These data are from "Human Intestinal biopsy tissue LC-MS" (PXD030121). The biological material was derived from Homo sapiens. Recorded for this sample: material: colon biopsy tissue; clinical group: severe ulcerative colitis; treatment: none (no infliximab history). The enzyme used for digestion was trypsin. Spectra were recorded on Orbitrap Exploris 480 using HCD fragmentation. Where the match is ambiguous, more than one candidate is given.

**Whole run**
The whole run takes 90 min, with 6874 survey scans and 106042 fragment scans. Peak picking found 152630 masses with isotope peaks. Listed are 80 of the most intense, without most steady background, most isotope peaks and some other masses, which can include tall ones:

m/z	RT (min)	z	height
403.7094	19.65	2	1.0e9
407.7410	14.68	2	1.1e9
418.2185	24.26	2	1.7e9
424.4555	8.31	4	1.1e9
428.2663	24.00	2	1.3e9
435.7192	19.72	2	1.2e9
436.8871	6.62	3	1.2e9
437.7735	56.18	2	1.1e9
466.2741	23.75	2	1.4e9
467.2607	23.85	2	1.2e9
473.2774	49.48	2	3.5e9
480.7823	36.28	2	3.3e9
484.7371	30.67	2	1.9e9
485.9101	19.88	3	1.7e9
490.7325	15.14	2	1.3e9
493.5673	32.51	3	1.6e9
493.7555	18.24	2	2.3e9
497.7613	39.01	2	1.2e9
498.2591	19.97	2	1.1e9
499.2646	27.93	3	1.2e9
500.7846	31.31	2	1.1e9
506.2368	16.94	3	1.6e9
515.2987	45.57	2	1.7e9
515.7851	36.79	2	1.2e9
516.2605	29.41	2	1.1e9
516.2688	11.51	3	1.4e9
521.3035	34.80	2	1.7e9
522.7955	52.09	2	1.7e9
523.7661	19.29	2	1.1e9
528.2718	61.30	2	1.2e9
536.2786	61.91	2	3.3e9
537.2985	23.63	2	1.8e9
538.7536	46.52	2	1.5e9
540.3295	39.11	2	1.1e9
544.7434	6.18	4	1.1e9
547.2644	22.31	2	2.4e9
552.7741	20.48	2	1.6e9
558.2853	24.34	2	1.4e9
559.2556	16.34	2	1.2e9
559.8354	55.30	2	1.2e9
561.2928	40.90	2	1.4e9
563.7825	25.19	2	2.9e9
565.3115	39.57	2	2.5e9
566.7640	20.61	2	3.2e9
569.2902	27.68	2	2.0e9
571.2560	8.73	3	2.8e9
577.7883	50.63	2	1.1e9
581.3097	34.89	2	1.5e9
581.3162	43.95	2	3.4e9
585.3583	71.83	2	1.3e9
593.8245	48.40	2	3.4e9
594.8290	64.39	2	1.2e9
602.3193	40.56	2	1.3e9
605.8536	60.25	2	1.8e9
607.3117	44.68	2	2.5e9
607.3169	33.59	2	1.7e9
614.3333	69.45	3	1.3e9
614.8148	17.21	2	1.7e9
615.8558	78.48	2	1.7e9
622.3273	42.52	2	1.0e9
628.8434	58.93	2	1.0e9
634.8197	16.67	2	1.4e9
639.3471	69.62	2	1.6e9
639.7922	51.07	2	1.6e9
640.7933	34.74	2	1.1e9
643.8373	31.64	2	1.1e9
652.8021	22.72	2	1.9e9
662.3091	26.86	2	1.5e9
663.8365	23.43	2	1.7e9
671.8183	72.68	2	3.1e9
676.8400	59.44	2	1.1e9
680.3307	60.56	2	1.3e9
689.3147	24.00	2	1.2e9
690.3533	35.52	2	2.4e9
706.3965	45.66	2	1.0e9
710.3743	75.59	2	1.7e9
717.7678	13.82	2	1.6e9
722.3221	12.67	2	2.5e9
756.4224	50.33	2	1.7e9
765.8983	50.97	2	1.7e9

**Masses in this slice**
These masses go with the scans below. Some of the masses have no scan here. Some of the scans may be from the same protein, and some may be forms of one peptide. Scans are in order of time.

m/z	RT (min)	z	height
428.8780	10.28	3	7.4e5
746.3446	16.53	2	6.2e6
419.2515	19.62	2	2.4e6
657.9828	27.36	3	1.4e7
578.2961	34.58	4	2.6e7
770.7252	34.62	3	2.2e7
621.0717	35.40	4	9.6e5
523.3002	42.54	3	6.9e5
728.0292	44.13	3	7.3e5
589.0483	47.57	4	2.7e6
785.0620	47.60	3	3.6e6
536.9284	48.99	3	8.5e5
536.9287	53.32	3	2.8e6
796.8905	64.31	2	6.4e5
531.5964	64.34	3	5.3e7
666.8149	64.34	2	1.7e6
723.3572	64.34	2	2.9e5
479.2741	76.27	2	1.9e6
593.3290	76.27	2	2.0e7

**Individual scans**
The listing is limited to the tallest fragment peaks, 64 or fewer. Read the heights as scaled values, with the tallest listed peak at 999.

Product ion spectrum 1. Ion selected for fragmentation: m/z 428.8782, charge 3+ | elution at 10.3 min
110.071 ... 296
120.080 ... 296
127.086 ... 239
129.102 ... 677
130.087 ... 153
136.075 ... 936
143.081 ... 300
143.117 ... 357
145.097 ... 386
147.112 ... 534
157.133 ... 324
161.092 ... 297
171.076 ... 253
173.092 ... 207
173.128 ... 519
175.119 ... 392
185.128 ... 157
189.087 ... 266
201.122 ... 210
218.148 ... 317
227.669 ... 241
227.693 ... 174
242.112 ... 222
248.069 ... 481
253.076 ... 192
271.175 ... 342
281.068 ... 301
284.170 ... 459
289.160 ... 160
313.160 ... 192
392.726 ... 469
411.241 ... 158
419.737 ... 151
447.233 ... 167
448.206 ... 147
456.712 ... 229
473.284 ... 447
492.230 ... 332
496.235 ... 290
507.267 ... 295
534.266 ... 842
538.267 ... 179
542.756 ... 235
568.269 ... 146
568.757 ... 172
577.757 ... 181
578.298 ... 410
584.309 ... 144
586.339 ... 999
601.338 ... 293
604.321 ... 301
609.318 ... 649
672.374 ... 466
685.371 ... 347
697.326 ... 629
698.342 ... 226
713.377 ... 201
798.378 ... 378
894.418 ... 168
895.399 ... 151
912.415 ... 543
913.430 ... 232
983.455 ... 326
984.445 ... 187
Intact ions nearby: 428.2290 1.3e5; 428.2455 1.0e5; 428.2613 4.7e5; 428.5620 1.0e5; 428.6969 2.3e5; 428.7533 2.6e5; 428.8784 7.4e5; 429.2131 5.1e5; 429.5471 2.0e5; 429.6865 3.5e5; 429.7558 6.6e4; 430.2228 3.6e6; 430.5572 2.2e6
Interpretation: LSTANTYSYHK (prob. 0.99)
Peak assignments: 110.07 is immonium H; 129.10 is y(1)-H2O; 130.09 is y(1)-NH3; 136.08 is immonium Y; 147.11 is y(1); 173.13 is a(2); 201.12 is b(2); 284.17 is y(2); 447.23 is y(3); 456.71 is y(7)++; 492.23 is y(8)++; 534.27 is y(4); 542.76 is y(9)++; 577.76 is y(10)-NH3++; 697.33 is y(5); 798.38 is y(6); 894.42 is y(7)-H2O; 895.40 is y(7)-NH3; 912.42 is y(7); 983.46 is y(8)

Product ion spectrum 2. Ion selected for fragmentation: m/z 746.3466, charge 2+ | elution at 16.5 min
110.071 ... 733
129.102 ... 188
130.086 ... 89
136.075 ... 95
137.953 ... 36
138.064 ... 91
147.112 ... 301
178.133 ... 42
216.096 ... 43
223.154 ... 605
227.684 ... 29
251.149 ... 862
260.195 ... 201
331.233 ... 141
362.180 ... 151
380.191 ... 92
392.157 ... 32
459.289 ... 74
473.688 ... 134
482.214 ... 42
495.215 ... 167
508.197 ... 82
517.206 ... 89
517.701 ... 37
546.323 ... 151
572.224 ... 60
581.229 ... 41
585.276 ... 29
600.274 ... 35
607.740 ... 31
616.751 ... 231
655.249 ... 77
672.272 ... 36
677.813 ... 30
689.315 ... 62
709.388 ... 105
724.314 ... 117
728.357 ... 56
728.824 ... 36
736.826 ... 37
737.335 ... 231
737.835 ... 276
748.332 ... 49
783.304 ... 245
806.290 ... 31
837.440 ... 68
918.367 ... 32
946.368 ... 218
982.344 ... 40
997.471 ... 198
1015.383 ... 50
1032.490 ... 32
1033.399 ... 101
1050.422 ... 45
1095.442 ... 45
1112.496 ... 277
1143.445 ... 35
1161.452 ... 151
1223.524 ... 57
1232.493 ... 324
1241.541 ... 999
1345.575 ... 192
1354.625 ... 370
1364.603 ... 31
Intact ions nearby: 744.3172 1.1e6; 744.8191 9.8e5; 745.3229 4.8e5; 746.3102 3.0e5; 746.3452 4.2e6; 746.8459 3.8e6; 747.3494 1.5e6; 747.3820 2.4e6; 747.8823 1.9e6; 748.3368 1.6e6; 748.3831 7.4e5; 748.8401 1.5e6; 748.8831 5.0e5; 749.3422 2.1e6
Interpretation: HLEDC(+57.02)QYSQALK (prob. 0.99)
Peak assignments: 110.07 is immonium H; 129.10 is y(1)-H2O; 130.09 is y(1)-NH3; 136.08 is immonium Y; 147.11 is y(1); 216.10 is internal-SQ; 223.15 is a(2); 251.15 is b(2); 260.20 is y(2); 331.23 is y(3); 362.18 is b(3)-H2O; 380.19 is b(3); 392.16 is b(6)++; 459.29 is y(4); 473.69 is b(7)++; 495.22 is b(4); 508.20 is b(8)-H2O++; 517.21 is b(8)++; 546.32 is y(5); 572.22 is b(9)-H2O++; 581.23 is b(9)++; 607.74 is b(10)-H2O++; 616.75 is b(10)++; 655.25 is b(5); 677.81 is y(11)++; 709.39 is y(6); 737.34 is parent-H2O++; 737.84 is parent-NH3++; 783.30 is b(6); 837.44 is y(7); 918.37 is a(7); 946.37 is b(7); 997.47 is y(8); 1015.38 is b(8)-H2O; 1033.40 is b(8); 1112.50 is y(9); 1143.45 is b(9)-H2O; 1161.45 is b(9); 1223.52 is y(10)-H2O; 1232.49 is b(10); 1241.54 is y(10); 1345.58 is b(11); 1354.63 is y(11)

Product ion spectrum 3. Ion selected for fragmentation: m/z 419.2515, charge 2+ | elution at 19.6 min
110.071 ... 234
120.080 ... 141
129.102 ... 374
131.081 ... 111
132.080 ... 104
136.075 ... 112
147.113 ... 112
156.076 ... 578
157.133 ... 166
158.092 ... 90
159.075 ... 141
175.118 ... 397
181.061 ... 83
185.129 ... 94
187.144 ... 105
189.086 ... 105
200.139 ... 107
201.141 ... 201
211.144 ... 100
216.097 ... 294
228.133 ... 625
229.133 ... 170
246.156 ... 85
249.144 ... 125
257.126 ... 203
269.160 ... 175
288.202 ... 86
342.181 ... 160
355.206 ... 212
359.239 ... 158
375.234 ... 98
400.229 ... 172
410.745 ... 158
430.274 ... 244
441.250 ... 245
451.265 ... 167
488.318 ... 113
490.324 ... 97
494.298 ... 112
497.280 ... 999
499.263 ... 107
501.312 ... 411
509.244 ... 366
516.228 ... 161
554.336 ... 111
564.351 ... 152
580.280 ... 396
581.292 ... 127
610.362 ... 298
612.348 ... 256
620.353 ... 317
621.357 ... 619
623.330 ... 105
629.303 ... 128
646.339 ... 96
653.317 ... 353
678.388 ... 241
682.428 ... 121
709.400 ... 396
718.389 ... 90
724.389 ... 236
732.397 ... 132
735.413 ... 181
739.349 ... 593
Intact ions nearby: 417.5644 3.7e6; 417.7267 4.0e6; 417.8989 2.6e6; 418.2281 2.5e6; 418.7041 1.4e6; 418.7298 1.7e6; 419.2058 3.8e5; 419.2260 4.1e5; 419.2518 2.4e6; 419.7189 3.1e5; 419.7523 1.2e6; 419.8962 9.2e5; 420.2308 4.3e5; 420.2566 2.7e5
Interpretation: KPLMVIH (prob. 0.90)
Peak assignments: 110.07 is immonium H; 156.08 is y(1); 269.16 is y(2); 355.21 is y(6)++; 410.75 is parent-NH3++; 499.26 is y(4); 612.35 is y(5); 682.43 is b(6); 709.40 is y(6)

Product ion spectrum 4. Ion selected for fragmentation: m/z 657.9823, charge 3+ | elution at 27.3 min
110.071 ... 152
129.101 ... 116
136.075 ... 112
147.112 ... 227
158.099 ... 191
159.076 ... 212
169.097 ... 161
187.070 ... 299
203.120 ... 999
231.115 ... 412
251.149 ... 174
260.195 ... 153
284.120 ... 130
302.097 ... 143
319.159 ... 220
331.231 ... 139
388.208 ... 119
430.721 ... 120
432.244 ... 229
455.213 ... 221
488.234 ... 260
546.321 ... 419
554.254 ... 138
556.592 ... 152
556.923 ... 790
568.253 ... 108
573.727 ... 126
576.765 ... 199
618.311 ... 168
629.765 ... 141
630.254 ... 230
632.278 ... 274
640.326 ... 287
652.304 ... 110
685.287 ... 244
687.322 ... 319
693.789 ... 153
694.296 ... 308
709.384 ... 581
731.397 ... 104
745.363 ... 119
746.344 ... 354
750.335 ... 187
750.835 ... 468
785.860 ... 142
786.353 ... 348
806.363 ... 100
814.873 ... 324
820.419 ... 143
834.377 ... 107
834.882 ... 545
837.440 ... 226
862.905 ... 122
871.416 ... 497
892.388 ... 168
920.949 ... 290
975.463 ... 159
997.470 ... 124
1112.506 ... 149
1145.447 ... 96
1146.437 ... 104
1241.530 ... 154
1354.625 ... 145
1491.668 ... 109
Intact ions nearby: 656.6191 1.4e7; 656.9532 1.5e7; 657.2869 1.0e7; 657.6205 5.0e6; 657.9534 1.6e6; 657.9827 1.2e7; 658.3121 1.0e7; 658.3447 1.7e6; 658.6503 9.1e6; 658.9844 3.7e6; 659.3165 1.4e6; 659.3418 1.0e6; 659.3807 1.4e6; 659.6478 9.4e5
Compared with scan 2, this peptide measures about 480.25 Da heavier. Recurring here: scan 2's y(3), y(5), y(6), y(7), y(8), y(9), y(10) and y(11). Moved by the same mass, divided by the ion's charge: scan 2's b(2) to 731.40 (b(6) here), b(4) to 975.46 (b(8) here), b(6)++ to 632.28 (b(10)++ here).
Interpretation: MVIHHLEDC(+57.02)QYSQALK (prob. 0.99)
Peak assignments: 110.07 is immonium H; 129.10 is y(1)-H2O; 136.08 is immonium Y; 147.11 is y(1); 203.12 is a(2); 231.12 is b(2); 251.15 is internal-IH; 260.20 is y(2); 331.23 is y(3); 388.21 is internal-IHH; 430.72 is b(7)++; 488.23 is b(8)++; 546.32 is y(5); 568.25 is b(9)++; 618.31 is b(5); 632.28 is b(10)++; 652.30 is parent-NH3+++; 709.38 is y(6); 731.40 is b(6); 746.34 is y(12)++; 806.36 is y(13)-NH3++; 814.87 is y(13)++; 820.42 is y(7)-NH3; 837.44 is y(7); 862.91 is y(14)-NH3++; 871.42 is y(14)++; 920.95 is y(15)++; 975.46 is b(8); 997.47 is y(8); 1112.51 is y(9); 1241.53 is y(10); 1354.63 is y(11); 1491.67 is y(12)

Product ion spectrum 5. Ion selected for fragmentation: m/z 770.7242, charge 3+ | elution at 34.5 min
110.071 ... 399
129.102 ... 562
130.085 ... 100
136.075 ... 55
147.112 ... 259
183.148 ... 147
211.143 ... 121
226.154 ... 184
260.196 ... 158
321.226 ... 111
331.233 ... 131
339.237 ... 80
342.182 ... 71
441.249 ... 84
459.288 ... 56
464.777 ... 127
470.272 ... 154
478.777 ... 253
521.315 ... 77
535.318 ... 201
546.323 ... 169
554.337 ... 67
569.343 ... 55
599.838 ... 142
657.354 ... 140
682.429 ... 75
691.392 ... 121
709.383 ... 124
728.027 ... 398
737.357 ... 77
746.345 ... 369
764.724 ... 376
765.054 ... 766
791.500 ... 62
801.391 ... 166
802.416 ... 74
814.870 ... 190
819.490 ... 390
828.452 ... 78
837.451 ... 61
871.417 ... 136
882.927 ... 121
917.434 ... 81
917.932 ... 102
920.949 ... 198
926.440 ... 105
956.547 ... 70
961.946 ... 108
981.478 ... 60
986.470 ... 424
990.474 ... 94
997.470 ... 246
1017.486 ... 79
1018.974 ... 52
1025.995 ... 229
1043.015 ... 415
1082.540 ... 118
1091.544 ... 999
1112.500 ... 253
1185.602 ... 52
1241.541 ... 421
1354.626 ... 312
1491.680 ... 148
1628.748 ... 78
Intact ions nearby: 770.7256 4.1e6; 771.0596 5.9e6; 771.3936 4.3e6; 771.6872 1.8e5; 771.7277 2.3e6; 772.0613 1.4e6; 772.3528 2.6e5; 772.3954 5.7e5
Relative to scan 4, this peptide measures about 338.23 Da heavier. Recurring here: scan 4's y(9), y(10), y(11), y(12), y(12)++, y(13)++, y(14)++ and y(15)++. Shifted by that mass, divided by the ion's charge: scan 4's b(2) to 569.34 (b(5) here), b(5) to 956.55 (b(8) here), b(7)++ to 599.84 (b(10)++ here), b(8)++ to 657.35 (b(11)++ here), b(10)++ to 801.39 (b(13)++ here).
Interpretation: KPLMVIHHLEDC(+57.02)QYSQALK (prob. 0.99)
Peak assignments: 110.07 is immonium H; 129.10 is y(1)-H2O; 130.09 is y(1)-NH3; 136.08 is immonium Y; 147.11 is y(1); 183.15 is internal-PL-CO; 211.14 is internal-PL; 226.15 is b(2); 260.20 is y(2); 321.23 is b(3)-H2O; 331.23 is y(3); 339.24 is b(3); 342.18 is internal-PLM; 441.25 is internal-PLMV; 459.29 is y(4); 470.27 is b(4); 478.78 is b(8)++; 535.32 is b(9)++; 546.32 is y(5); 554.34 is internal-PLMVI; 569.34 is b(5); 599.84 is b(10)++; 657.35 is b(11)++; 682.43 is b(6); 691.39 is internal-PLMVIH; 709.38 is y(6); 728.03 is y(18)+++; 746.35 is y(12)++; 764.72 is parent-H2O+++; 765.05 is parent-NH3+++; 801.39 is b(13)++; 814.87 is y(13)++; 819.49 is b(7); 837.45 is y(7); 871.42 is y(14)++; 882.93 is b(14)++; 917.43 is b(15)-H2O++; 917.93 is b(15)-NH3++; 920.95 is y(15)++; 926.44 is b(15)++; 956.55 is b(8); 981.48 is b(16)-H2O++; 986.47 is y(16)++; 990.47 is b(16)++; 997.47 is y(8); 1017.49 is b(17)-NH3++; 1026.00 is b(17)++; 1043.02 is y(17)++; 1082.54 is b(18)++; 1091.54 is y(18)++; 1112.50 is y(9); 1241.54 is y(10); 1354.63 is y(11); 1491.68 is y(12); 1628.75 is y(13)

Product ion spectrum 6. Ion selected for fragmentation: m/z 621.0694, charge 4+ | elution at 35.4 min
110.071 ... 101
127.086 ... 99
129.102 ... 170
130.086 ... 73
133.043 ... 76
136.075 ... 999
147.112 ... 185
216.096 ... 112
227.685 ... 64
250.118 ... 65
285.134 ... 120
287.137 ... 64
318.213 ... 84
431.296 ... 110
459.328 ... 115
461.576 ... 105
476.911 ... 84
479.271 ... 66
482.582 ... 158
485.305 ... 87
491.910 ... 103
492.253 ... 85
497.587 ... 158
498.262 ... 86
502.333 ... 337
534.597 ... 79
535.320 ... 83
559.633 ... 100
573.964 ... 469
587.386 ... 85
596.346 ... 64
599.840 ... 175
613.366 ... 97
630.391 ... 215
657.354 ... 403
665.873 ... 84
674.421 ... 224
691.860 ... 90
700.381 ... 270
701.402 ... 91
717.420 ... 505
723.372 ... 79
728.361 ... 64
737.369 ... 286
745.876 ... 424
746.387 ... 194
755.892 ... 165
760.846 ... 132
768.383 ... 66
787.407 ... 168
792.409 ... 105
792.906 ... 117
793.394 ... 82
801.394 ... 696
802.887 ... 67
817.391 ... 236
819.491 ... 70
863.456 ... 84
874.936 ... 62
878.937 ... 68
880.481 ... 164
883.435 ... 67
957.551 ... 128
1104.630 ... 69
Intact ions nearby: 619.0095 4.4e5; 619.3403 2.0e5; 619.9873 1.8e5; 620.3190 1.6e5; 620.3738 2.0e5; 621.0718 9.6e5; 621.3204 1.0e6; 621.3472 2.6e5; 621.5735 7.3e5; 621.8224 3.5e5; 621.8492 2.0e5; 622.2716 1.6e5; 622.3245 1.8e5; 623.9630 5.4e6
Against scan 5, this peptide measures about 171.10 Da heavier. Shared peaks include that scan's b(7), b(9)++, b(10)++, b(11)++, b(13)++ and y(1). Moved by the same mass: scan 5's y(2) to 431.30 (y(3) here), y(3) to 502.33 (y(4) here), y(4) to 630.39 (y(5) here), y(5) to 717.42 (y(6) here), y(6) to 880.48 (y(7) here).
Interpretation: KPLMVIHHLEDC(+57.02)QYSQALK(+43.01)K (prob. 0.90)
Peak assignments: 110.07 is immonium H; 129.10 is y(1)-H2O; 130.09 is y(1)-NH3; 133.04 is immonium C(cam); 136.08 is immonium Y; 147.11 is y(1); 216.10 is internal-SQ; 287.14 is internal-SQA; 318.21 is y(2); 431.30 is y(3); 485.31 is y(4)-NH3; 491.91 is b(12)+++; 502.33 is y(4); 534.60 is b(13)+++; 535.32 is b(9)++; 599.84 is b(10)++; 613.37 is y(5)-NH3; 630.39 is y(5); 657.35 is b(11)++; 717.42 is y(6); 728.36 is b(12)-H2O++; 737.37 is b(12)++; 801.39 is b(13)++; 819.49 is b(7); 863.46 is y(7)-NH3; 880.48 is y(7)

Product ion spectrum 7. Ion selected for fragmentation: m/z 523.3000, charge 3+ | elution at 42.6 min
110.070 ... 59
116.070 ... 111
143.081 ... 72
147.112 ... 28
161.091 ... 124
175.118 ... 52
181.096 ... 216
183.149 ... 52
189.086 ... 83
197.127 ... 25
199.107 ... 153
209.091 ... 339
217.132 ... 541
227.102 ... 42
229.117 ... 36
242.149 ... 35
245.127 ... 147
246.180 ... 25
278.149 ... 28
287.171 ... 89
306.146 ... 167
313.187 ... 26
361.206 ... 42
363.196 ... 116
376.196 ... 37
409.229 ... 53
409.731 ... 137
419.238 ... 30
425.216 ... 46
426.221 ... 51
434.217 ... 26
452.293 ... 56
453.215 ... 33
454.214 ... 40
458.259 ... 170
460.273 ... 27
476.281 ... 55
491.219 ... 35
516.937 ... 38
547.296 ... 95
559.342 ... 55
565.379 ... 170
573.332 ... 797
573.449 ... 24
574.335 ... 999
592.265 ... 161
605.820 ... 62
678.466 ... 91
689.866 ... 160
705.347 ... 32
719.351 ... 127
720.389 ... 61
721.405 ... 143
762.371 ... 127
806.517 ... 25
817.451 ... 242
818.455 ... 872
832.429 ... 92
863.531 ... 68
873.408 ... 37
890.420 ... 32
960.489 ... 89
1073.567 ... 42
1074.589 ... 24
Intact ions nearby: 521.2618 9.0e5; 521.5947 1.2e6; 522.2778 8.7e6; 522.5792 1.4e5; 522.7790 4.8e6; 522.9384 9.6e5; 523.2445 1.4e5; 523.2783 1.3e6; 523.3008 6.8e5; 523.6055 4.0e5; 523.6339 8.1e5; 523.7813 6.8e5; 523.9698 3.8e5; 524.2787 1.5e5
Interpretation: VRPVILQGLTDNSR (prob. 0.90)
Peak assignments: 175.12 is y(1); 245.13 is y(2)-NH3; 376.20 is y(3); 452.29 is b(4); 491.22 is y(4); 565.38 is b(5); 592.27 is y(5); 678.47 is b(6); 705.35 is y(6); 762.37 is y(7); 806.52 is b(7); 863.53 is b(8); 873.41 is y(8)-NH3; 890.42 is y(8)

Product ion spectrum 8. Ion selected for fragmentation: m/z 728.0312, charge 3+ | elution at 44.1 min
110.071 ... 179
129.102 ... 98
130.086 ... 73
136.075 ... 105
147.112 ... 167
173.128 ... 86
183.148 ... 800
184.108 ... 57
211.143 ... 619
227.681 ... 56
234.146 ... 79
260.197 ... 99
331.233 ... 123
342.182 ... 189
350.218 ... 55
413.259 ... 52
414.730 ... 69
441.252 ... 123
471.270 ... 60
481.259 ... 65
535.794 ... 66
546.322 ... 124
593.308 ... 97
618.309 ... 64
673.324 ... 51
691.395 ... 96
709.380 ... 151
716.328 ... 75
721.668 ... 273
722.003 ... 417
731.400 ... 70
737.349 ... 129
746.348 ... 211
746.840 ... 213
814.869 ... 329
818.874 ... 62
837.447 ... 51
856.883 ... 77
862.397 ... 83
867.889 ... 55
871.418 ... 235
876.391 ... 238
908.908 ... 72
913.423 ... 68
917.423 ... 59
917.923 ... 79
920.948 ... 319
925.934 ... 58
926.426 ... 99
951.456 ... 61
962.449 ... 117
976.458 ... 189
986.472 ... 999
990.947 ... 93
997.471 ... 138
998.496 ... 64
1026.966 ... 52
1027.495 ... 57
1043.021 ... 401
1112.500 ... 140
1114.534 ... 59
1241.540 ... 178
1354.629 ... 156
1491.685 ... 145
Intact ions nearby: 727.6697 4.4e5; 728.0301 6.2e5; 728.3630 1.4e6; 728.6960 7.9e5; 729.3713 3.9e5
Compared with scan 5, the neutral mass is about 128.08 Da lighter. Recurring here: scan 5's y(11), y(12), y(12)++, y(13)++, y(14)++, y(15)++, y(16)++ and y(17)++. Shifted by that mass, divided by the ion's charge: that scan's b(7) to 691.40 (b(6) here), b(8)++ to 414.73 (b(7)++ here), b(9)++ to 471.27 (b(8)++ here), b(10)++ to 535.79 (b(9)++ here), b(11)++ to 593.31 (b(10)++ here).
Interpretation: PLMVIHHLEDC(+57.02)QYSQALK (prob. 0.99)
Peak assignments: 110.07 is immonium H; 129.10 is y(1)-H2O; 130.09 is y(1)-NH3; 136.08 is immonium Y; 147.11 is y(1); 183.15 is a(2); 211.14 is b(2); 260.20 is y(2); 331.23 is y(3); 342.18 is b(3); 350.22 is internal-VIH; 413.26 is a(4); 414.73 is b(7)++; 441.25 is b(4); 471.27 is b(8)++; 481.26 is internal-MVIH; 535.79 is b(9)++; 546.32 is y(5); 593.31 is b(10)++; 673.32 is b(11)++; 691.40 is b(6); 709.38 is y(6); 737.35 is b(12)++; 746.35 is y(12)++; 814.87 is y(13)++; 818.87 is b(13)++; 837.45 is y(7); 862.40 is b(14)++; 871.42 is y(14)++; 917.42 is b(15)-H2O++; 917.92 is b(15)-NH3++; 920.95 is y(15)++; 926.43 is b(15)++; 986.47 is y(16)++; 997.47 is y(8); 1043.02 is y(17)++; 1112.50 is y(9); 1241.54 is y(10); 1354.63 is y(11); 1491.69 is y(12)

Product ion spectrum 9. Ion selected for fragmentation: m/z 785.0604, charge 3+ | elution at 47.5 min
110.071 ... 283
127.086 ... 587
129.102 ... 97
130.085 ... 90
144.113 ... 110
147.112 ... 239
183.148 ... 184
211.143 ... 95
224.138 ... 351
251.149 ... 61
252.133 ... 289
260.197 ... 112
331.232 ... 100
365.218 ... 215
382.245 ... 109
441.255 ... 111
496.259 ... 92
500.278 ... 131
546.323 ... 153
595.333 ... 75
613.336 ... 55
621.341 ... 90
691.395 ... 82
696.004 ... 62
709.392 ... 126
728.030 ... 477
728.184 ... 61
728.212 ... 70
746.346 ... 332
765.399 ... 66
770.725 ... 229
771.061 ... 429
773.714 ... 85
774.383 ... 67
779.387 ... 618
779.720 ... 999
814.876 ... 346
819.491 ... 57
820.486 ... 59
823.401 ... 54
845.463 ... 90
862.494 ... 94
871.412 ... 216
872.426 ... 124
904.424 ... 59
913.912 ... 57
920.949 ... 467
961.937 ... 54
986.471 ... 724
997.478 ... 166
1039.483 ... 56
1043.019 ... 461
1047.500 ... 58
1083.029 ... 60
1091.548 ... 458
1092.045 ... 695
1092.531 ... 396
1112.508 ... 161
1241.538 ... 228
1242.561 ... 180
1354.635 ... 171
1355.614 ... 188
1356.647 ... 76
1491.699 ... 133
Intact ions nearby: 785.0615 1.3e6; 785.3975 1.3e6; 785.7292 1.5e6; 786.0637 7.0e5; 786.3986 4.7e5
Compared with scan 5, the neutral mass is about 43.01 Da heavier. Shared peaks include scan 5's y(12)++, y(13)++, y(14)++, y(15)++, y(16)++, y(17)++, y(18)++ and y(18)+++. Shifted by that mass, divided by the ion's charge: scan 5's b(3) to 382.25, b(7) to 862.49, b(8)++ to 500.28, b(10)++ to 621.34, b(14)++ to 904.42.
Interpretation: K(+43.01)PLMVIHHLEDC(+57.02)QYSQALK (prob. 0.85)
Peak assignments: 110.07 is immonium H; 129.10 is y(1)-H2O; 130.09 is y(1)-NH3; 144.11 is a(1); 147.11 is y(1); 183.15 is internal-PL-CO; 211.14 is internal-PL; 251.15 is b(2)-H2O; 252.13 is b(2)-NH3; 260.20 is y(2); 331.23 is y(3); 365.22 is b(3)-NH3; 382.25 is b(3); 441.26 is internal-PLMV; 496.26 is b(4)-NH3; 500.28 is b(8)++; 546.32 is y(5); 595.33 is b(5)-NH3; 621.34 is b(10)++; 691.40 is internal-PLMVIH; 709.39 is y(6); 728.03 is y(18)+++; 746.35 is y(12)++; 779.39 is parent-NH3+++; 779.72 is parent-NH3+++ isotope; 814.88 is y(13)++; 845.46 is b(7)-NH3; 862.49 is b(7); 871.41 is y(14)++; 904.42 is b(14)++; 920.95 is y(15)++; 986.47 is y(16)++; 997.48 is y(8); 1043.02 is y(17)++; 1047.50 is b(17)++; 1083.03 is y(18)-NH3++; 1091.55 is y(18)++; 1092.05 is y(18)++ isotope; 1112.51 is y(9); 1241.54 is y(10); 1354.64 is y(11); 1491.70 is y(12)

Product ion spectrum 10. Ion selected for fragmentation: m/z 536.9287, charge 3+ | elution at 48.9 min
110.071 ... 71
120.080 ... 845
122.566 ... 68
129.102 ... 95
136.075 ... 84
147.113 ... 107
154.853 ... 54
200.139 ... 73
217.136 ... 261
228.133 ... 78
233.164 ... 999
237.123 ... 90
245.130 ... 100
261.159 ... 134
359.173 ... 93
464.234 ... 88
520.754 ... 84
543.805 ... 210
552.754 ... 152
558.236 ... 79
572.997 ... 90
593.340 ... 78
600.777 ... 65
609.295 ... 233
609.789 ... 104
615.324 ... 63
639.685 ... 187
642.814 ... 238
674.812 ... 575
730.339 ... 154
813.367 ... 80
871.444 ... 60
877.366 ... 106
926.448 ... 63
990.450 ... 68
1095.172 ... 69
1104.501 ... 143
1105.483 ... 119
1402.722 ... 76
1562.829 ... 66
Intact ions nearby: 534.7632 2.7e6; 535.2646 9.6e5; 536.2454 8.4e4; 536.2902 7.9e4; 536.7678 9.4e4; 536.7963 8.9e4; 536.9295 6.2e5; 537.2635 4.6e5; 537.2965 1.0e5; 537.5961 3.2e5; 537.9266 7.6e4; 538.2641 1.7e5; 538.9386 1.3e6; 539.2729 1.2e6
Interpretation: FIMLNLM(+15.99)HETTDK (prob. 0.99)
Peak assignments: 110.07 is immonium H; 120.08 is immonium F; 122.57 is y(2)-H2O++; 129.10 is y(1)-H2O; 147.11 is y(1); 200.14 is internal-LN-CO; 217.14 is internal-IM-CO; 228.13 is internal-LN; 233.16 is a(2); 245.13 is internal-IM; 261.16 is b(2); 359.17 is internal-MLN; 464.23 is y(4); 520.75 is y(9)-CH4SO++; 552.75 is y(9)++; 600.78 is y(10)-NH3++; 609.30 is y(10)++; 642.81 is y(11)-CH4SO++; 674.81 is y(11)++; 730.34 is y(6); 813.37 is y(7)-CH4SO; 877.37 is y(7); 990.45 is y(8); 1104.50 is y(9)

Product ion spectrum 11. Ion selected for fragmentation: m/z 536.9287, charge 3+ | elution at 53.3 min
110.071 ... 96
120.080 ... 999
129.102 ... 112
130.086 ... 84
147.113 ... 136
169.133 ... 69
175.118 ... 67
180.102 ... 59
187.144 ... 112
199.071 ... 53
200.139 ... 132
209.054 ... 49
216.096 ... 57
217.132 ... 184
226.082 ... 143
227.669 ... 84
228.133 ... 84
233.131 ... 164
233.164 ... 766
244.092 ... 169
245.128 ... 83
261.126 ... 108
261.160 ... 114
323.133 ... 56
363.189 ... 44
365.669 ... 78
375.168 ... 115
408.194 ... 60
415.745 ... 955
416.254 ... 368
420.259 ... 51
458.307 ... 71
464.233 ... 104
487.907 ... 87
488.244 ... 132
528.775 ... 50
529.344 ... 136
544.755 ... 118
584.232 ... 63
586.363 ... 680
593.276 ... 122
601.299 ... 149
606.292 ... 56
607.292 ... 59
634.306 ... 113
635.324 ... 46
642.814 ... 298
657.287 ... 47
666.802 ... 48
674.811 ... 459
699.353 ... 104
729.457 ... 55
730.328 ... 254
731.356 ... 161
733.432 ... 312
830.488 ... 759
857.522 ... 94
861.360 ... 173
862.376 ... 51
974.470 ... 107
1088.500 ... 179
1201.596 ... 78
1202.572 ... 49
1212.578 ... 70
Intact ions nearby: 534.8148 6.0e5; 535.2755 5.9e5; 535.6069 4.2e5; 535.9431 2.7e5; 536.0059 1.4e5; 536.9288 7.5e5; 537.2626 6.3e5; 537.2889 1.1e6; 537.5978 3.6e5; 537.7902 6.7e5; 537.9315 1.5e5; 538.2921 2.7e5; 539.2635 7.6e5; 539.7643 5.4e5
The same precursor as scan 10, but 4 min later. A modification may sit on another residue here, which would move the fragments between the two sites. Shared peaks include scan 10's b(2), y(1), y(4), y(6) and y(11)++.
Interpretation: FIM(+15.99)LNLMHETTDK (prob. 0.99)
Peak assignments: 110.07 is immonium H; 120.08 is immonium F; 129.10 is y(1)-H2O; 130.09 is y(1)-NH3; 147.11 is y(1); 233.16 is a(2); 261.16 is b(2); 363.19 is y(3); 365.67 is y(6)++; 375.17 is internal-M(+15.99)LN; 408.19 is b(3); 464.23 is y(4); 487.91 is y(12)+++; 488.24 is y(12)+++ isotope; 544.76 is y(9)++; 593.28 is y(5); 601.30 is y(10)++; 635.32 is b(5); 642.81 is y(11)-CH4SO++; 674.81 is y(11)++; 699.35 is y(12)-CH4SO++; 730.33 is y(6); 731.36 is y(12)++; 974.47 is y(8); 1088.50 is y(9); 1201.60 is y(10)
Probable second peptide in the scan: ENPFGIQIR/2 at m/z 537.29, with 175.12 is y(1); 244.09 is b(2); 529.34 is y(4); 586.36 is y(5); 733.43 is y(6); 830.49 is y(7)

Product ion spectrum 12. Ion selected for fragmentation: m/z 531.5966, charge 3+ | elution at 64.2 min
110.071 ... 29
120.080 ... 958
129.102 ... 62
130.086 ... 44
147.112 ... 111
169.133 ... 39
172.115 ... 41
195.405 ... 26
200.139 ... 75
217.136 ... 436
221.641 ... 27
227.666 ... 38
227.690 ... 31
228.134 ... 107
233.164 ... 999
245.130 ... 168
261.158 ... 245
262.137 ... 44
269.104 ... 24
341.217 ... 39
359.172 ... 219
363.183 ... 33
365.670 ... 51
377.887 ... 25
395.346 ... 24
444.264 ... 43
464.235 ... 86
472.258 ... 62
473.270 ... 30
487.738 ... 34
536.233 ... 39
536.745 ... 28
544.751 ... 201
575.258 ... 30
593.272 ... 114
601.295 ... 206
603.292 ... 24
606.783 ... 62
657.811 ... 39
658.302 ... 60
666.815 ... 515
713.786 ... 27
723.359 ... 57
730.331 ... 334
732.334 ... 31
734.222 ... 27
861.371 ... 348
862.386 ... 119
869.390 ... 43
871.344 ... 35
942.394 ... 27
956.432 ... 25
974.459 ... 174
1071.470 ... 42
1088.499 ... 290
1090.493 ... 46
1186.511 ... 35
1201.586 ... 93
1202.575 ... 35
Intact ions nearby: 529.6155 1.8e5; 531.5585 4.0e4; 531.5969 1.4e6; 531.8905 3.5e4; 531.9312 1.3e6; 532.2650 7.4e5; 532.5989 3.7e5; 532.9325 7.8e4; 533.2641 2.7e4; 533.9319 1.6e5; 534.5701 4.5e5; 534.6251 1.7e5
Against scan 10, this peptide measures about 16.00 Da lighter. Shared peaks include that scan's b(2), y(1), y(4) and y(6). Moved by the same mass, divided by the ion's charge: scan 10's y(7) to 861.37, y(8) to 974.46, y(9) to 1088.50, y(9)++ to 544.75, y(10)++ to 601.30.
Interpretation: FIMLNLMHETTDK (prob. 0.99)
Peak assignments: 110.07 is immonium H; 120.08 is immonium F; 129.10 is y(1)-H2O; 130.09 is y(1)-NH3; 147.11 is y(1); 200.14 is internal-LN-CO; 217.14 is internal-IM-CO; 228.13 is internal-LN; 233.16 is a(2); 245.13 is internal-IM; 261.16 is b(2); 262.14 is y(2); 269.10 is internal-MH; 341.22 is internal-LNL; 359.17 is internal-MLN; 363.18 is y(3); 365.67 is y(6)++; 464.24 is y(4); 472.26 is internal-IMLN; 487.74 is y(8)++; 536.23 is y(9)-NH3++; 544.75 is y(9)++; 575.26 is y(5)-H2O; 593.27 is y(5); 601.30 is y(10)++; 657.81 is b(11)-NH3++; 658.30 is y(11)-NH3++; 666.82 is y(11)++; 723.36 is y(12)++; 730.33 is y(6); 861.37 is y(7); 956.43 is y(8)-H2O; 974.46 is y(8); 1071.47 is y(9)-NH3; 1088.50 is y(9); 1201.59 is y(10)

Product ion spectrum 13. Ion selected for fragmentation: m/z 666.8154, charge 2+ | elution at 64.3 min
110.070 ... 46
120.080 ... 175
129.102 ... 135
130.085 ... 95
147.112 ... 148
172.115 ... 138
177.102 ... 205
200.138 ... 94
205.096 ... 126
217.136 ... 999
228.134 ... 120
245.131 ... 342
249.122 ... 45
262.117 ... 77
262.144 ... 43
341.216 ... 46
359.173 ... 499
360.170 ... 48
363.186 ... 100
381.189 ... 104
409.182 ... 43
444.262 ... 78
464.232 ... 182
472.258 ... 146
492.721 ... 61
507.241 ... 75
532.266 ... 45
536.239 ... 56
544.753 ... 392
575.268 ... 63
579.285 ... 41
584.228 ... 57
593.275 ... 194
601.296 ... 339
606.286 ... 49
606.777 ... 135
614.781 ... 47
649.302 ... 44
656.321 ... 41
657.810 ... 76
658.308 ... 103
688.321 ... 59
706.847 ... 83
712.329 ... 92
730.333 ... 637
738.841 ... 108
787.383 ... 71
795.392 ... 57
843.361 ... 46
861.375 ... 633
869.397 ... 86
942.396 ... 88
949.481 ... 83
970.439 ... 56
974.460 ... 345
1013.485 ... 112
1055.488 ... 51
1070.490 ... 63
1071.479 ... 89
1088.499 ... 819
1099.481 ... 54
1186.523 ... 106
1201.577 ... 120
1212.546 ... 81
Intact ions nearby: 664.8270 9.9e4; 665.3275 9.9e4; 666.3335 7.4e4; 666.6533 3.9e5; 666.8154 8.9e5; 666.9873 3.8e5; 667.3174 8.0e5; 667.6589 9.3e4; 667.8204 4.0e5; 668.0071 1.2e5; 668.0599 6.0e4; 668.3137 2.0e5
Against scan 12, the neutral mass is about 260.15 Da lighter. The two peak together, so the shorter may have broken off the longer in the ion source. Shared peaks include that scan's y(5), y(6), y(7), y(8), y(9), y(9)++, y(10) and y(10)++.
Interpretation: MLNLMHETTDK (prob. 0.99)
Peak assignments: 110.07 is immonium H; 129.10 is y(1)-H2O; 130.09 is y(1)-NH3; 147.11 is y(1); 200.14 is internal-LN-CO; 217.14 is a(2); 228.13 is internal-LN; 245.13 is b(2); 341.22 is internal-LNL; 359.17 is b(3); 363.19 is y(3); 444.26 is a(4); 464.23 is y(4); 472.26 is b(4); 536.24 is y(9)-NH3++; 544.75 is y(9)++; 575.27 is y(5)-H2O; 593.28 is y(5); 601.30 is y(10)++; 657.81 is parent-H2O++; 658.31 is parent-NH3++; 712.33 is y(6)-H2O; 730.33 is y(6); 843.36 is y(7)-H2O; 861.38 is y(7); 869.40 is b(7); 970.44 is b(8); 974.46 is y(8); 1070.49 is y(9)-H2O; 1088.50 is y(9); 1186.52 is b(10); 1201.58 is y(10)

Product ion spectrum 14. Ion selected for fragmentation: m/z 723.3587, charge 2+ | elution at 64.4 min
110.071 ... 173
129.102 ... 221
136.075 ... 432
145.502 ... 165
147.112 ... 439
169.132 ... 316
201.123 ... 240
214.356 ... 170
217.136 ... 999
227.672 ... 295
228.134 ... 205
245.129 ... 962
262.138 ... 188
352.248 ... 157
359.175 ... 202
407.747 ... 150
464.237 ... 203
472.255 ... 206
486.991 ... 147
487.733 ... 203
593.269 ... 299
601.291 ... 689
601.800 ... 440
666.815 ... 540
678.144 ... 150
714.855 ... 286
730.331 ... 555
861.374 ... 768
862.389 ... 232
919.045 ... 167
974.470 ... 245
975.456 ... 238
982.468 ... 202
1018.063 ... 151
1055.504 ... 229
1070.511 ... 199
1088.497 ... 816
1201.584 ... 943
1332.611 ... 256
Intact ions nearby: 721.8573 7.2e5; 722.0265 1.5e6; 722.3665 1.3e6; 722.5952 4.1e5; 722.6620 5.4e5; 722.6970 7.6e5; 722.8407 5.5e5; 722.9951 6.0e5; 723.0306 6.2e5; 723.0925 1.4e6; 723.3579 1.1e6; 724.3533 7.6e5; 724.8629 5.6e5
Relative to scan 13, the neutral mass is about 113.09 Da heavier. The two peak together, so the shorter may have broken off the longer in the ion source. The peaks in common include scan 13's y(4), y(5), y(6), y(7), y(8), y(9), y(10) and y(10)++. Moved by the same mass: that scan's b(3) to 472.26 (b(4) here), b(7) to 982.47 (b(8) here).
Interpretation: IMLNLMHETTDK (prob. 0.99)
Peak assignments: 110.07 is immonium H; 129.10 is y(1)-H2O; 147.11 is y(1); 217.14 is a(2); 228.13 is internal-LN; 245.13 is b(2); 262.14 is y(2); 359.18 is internal-MLN; 464.24 is y(4); 472.26 is b(4); 487.73 is y(8)++; 593.27 is y(5); 601.29 is y(10)++; 666.82 is y(11)++; 714.86 is parent-NH3++; 730.33 is y(6); 861.37 is y(7); 974.47 is y(8); 982.47 is b(8); 1088.50 is y(9); 1201.58 is y(10); 1332.61 is y(11)

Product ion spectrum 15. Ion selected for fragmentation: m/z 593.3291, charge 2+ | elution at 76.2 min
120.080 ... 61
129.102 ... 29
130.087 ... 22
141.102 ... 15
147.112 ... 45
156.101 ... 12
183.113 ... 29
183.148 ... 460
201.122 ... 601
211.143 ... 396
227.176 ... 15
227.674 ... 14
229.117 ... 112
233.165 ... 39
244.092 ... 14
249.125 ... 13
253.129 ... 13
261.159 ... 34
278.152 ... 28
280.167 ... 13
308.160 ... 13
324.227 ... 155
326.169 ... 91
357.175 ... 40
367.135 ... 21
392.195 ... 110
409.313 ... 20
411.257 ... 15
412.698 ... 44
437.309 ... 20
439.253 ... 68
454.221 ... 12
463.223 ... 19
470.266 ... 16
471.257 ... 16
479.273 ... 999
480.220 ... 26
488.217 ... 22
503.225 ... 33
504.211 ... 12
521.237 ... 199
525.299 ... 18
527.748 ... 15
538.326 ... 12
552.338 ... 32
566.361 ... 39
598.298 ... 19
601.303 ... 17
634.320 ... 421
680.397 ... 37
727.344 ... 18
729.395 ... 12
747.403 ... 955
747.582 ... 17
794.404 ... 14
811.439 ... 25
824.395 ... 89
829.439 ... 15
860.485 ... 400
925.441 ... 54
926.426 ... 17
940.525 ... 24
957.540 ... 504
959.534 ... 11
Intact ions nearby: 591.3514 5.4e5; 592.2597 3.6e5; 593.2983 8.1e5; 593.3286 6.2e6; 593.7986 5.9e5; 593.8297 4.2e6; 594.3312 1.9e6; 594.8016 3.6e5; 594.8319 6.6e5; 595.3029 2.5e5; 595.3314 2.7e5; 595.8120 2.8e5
Interpretation: DLPLLIENMK (prob. 0.99)
Peak assignments: 129.10 is y(1)-H2O; 130.09 is y(1)-NH3; 147.11 is y(1); 183.15 is internal-LP-CO; 201.12 is a(2); 211.14 is internal-LP; 227.18 is internal-LL; 229.12 is b(2); 244.09 is internal-EN; 278.15 is y(2); 308.16 is b(3)-H2O; 324.23 is internal-LPL; 326.17 is b(3); 357.18 is internal-IEN; 392.20 is y(3); 411.26 is a(4); 437.31 is internal-LPLL; 439.25 is b(4); 470.27 is y(8)-H2O++; 479.27 is y(8)++; 488.22 is internal-IENM; 503.23 is y(4)-H2O; 504.21 is y(4)-NH3; 521.24 is y(4); 552.34 is b(5); 634.32 is y(5); 680.40 is internal-PLLIEN; 729.40 is y(6)-H2O; 747.40 is y(6); 860.49 is y(7); 957.54 is y(8)

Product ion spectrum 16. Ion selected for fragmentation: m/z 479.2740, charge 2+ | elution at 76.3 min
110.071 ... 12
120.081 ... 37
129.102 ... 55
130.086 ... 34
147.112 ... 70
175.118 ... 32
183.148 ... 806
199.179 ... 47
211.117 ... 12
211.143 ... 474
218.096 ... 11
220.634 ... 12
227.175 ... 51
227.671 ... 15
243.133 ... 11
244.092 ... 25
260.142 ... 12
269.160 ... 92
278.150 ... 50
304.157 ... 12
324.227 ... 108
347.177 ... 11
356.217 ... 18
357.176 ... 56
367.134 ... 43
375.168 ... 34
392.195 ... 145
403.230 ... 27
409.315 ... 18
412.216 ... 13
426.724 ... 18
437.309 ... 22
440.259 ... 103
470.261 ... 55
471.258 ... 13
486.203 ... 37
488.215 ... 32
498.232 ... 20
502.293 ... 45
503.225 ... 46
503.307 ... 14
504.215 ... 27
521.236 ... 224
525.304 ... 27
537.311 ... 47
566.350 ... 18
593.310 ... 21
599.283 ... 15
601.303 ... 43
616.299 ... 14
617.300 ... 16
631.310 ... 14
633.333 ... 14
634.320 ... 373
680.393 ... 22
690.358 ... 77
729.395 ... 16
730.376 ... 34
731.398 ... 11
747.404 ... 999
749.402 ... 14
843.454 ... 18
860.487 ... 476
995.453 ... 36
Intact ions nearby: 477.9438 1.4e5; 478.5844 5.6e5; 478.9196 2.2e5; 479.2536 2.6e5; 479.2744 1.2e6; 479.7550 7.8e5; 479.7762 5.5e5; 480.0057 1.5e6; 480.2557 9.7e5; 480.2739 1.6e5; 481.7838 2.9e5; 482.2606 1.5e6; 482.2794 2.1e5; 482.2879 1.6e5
Compared with scan 15, the neutral mass is about 228.11 Da lighter. The two peak together, so the shorter may have broken off the longer in the ion source. Shared peaks include that scan's y(1), y(2), y(3), y(4), y(5), y(6) and y(7). Moved by the same mass: that scan's b(4) to 211.14 (b(2) here), b(5) to 324.23 (b(3) here).
Interpretation: PLLIENMK (prob. 0.99)
Peak assignments: 129.10 is y(1)-H2O; 130.09 is y(1)-NH3; 147.11 is y(1); 183.15 is a(2); 199.18 is internal-LL-CO; 211.14 is b(2); 227.18 is internal-LL; 243.13 is internal-IE; 244.09 is internal-EN; 260.14 is y(2)-H2O; 278.15 is y(2); 324.23 is b(3); 356.22 is internal-LIE; 357.18 is internal-IEN; 375.17 is y(3)-NH3; 392.20 is y(3); 409.32 is a(4); 437.31 is b(4); 470.26 is internal-LIEN; 488.22 is internal-IENM; 503.23 is y(4)-H2O; 504.22 is y(4)-NH3; 521.24 is y(4); 566.35 is b(5); 617.30 is y(5)-NH3; 634.32 is y(5); 680.39 is b(6); 729.40 is y(6)-H2O; 730.38 is y(6)-NH3; 747.40 is y(6); 843.45 is y(7)-NH3; 860.49 is y(7)

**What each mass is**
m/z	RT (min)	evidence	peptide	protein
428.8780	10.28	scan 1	LSTANTYSYHK	JMJD8
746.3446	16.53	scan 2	HLEDC(+57.02)QYSQALK	AGR3
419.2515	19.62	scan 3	KPLMVIH	AGR3
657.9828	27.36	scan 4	MVIHHLEDC(+57.02)QYSQALK	AGR3
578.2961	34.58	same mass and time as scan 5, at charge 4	KPLMVIHHLEDC(+57.02)QYSQALK	AGR3
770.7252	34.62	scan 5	KPLMVIHHLEDC(+57.02)QYSQALK	AGR3
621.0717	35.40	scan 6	KPLMVIHHLEDC(+57.02)QYSQALK(+43.01)K	AGR3
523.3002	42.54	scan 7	VRPVILQGLTDNSR	JMJD8
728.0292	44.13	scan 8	PLMVIHHLEDC(+57.02)QYSQALK	AGR3
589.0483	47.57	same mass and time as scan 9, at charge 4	K(+43.01)PLMVIHHLEDC(+57.02)QYSQALK	AGR3
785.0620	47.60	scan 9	K(+43.01)PLMVIHHLEDC(+57.02)QYSQALK	AGR3
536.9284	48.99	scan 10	FIMLNLM(+15.99)HETTDK	AGR3
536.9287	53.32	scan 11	FIM(+15.99)LNLMHETTDK	AGR3
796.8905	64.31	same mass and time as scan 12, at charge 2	FIMLNLMHETTDK	AGR3
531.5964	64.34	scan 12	FIMLNLMHETTDK	AGR3
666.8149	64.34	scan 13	MLNLMHETTDK	AGR3
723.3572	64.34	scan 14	IMLNLMHETTDK	AGR3
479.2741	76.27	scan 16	PLLIENMK	AGR3
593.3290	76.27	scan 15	DLPLLIENMK	AGR3

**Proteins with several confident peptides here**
- Scans 1 and 7: 2 peptides of JmjC domain-containing protein 8 (JMJD8, Q96S16). These scans cover residues 63-76 and 97-107 of its 264 residues.
- Scans 2, 3, 4, 5, 6, 8, 9, 10, 11, 12, 13, 14, 15 and 16: 11 peptides of Anterior gradient protein 3 (AGR3, Q8TD06). These scans cover residues 60-79, 95-107 and 147-156 of its 166 residues.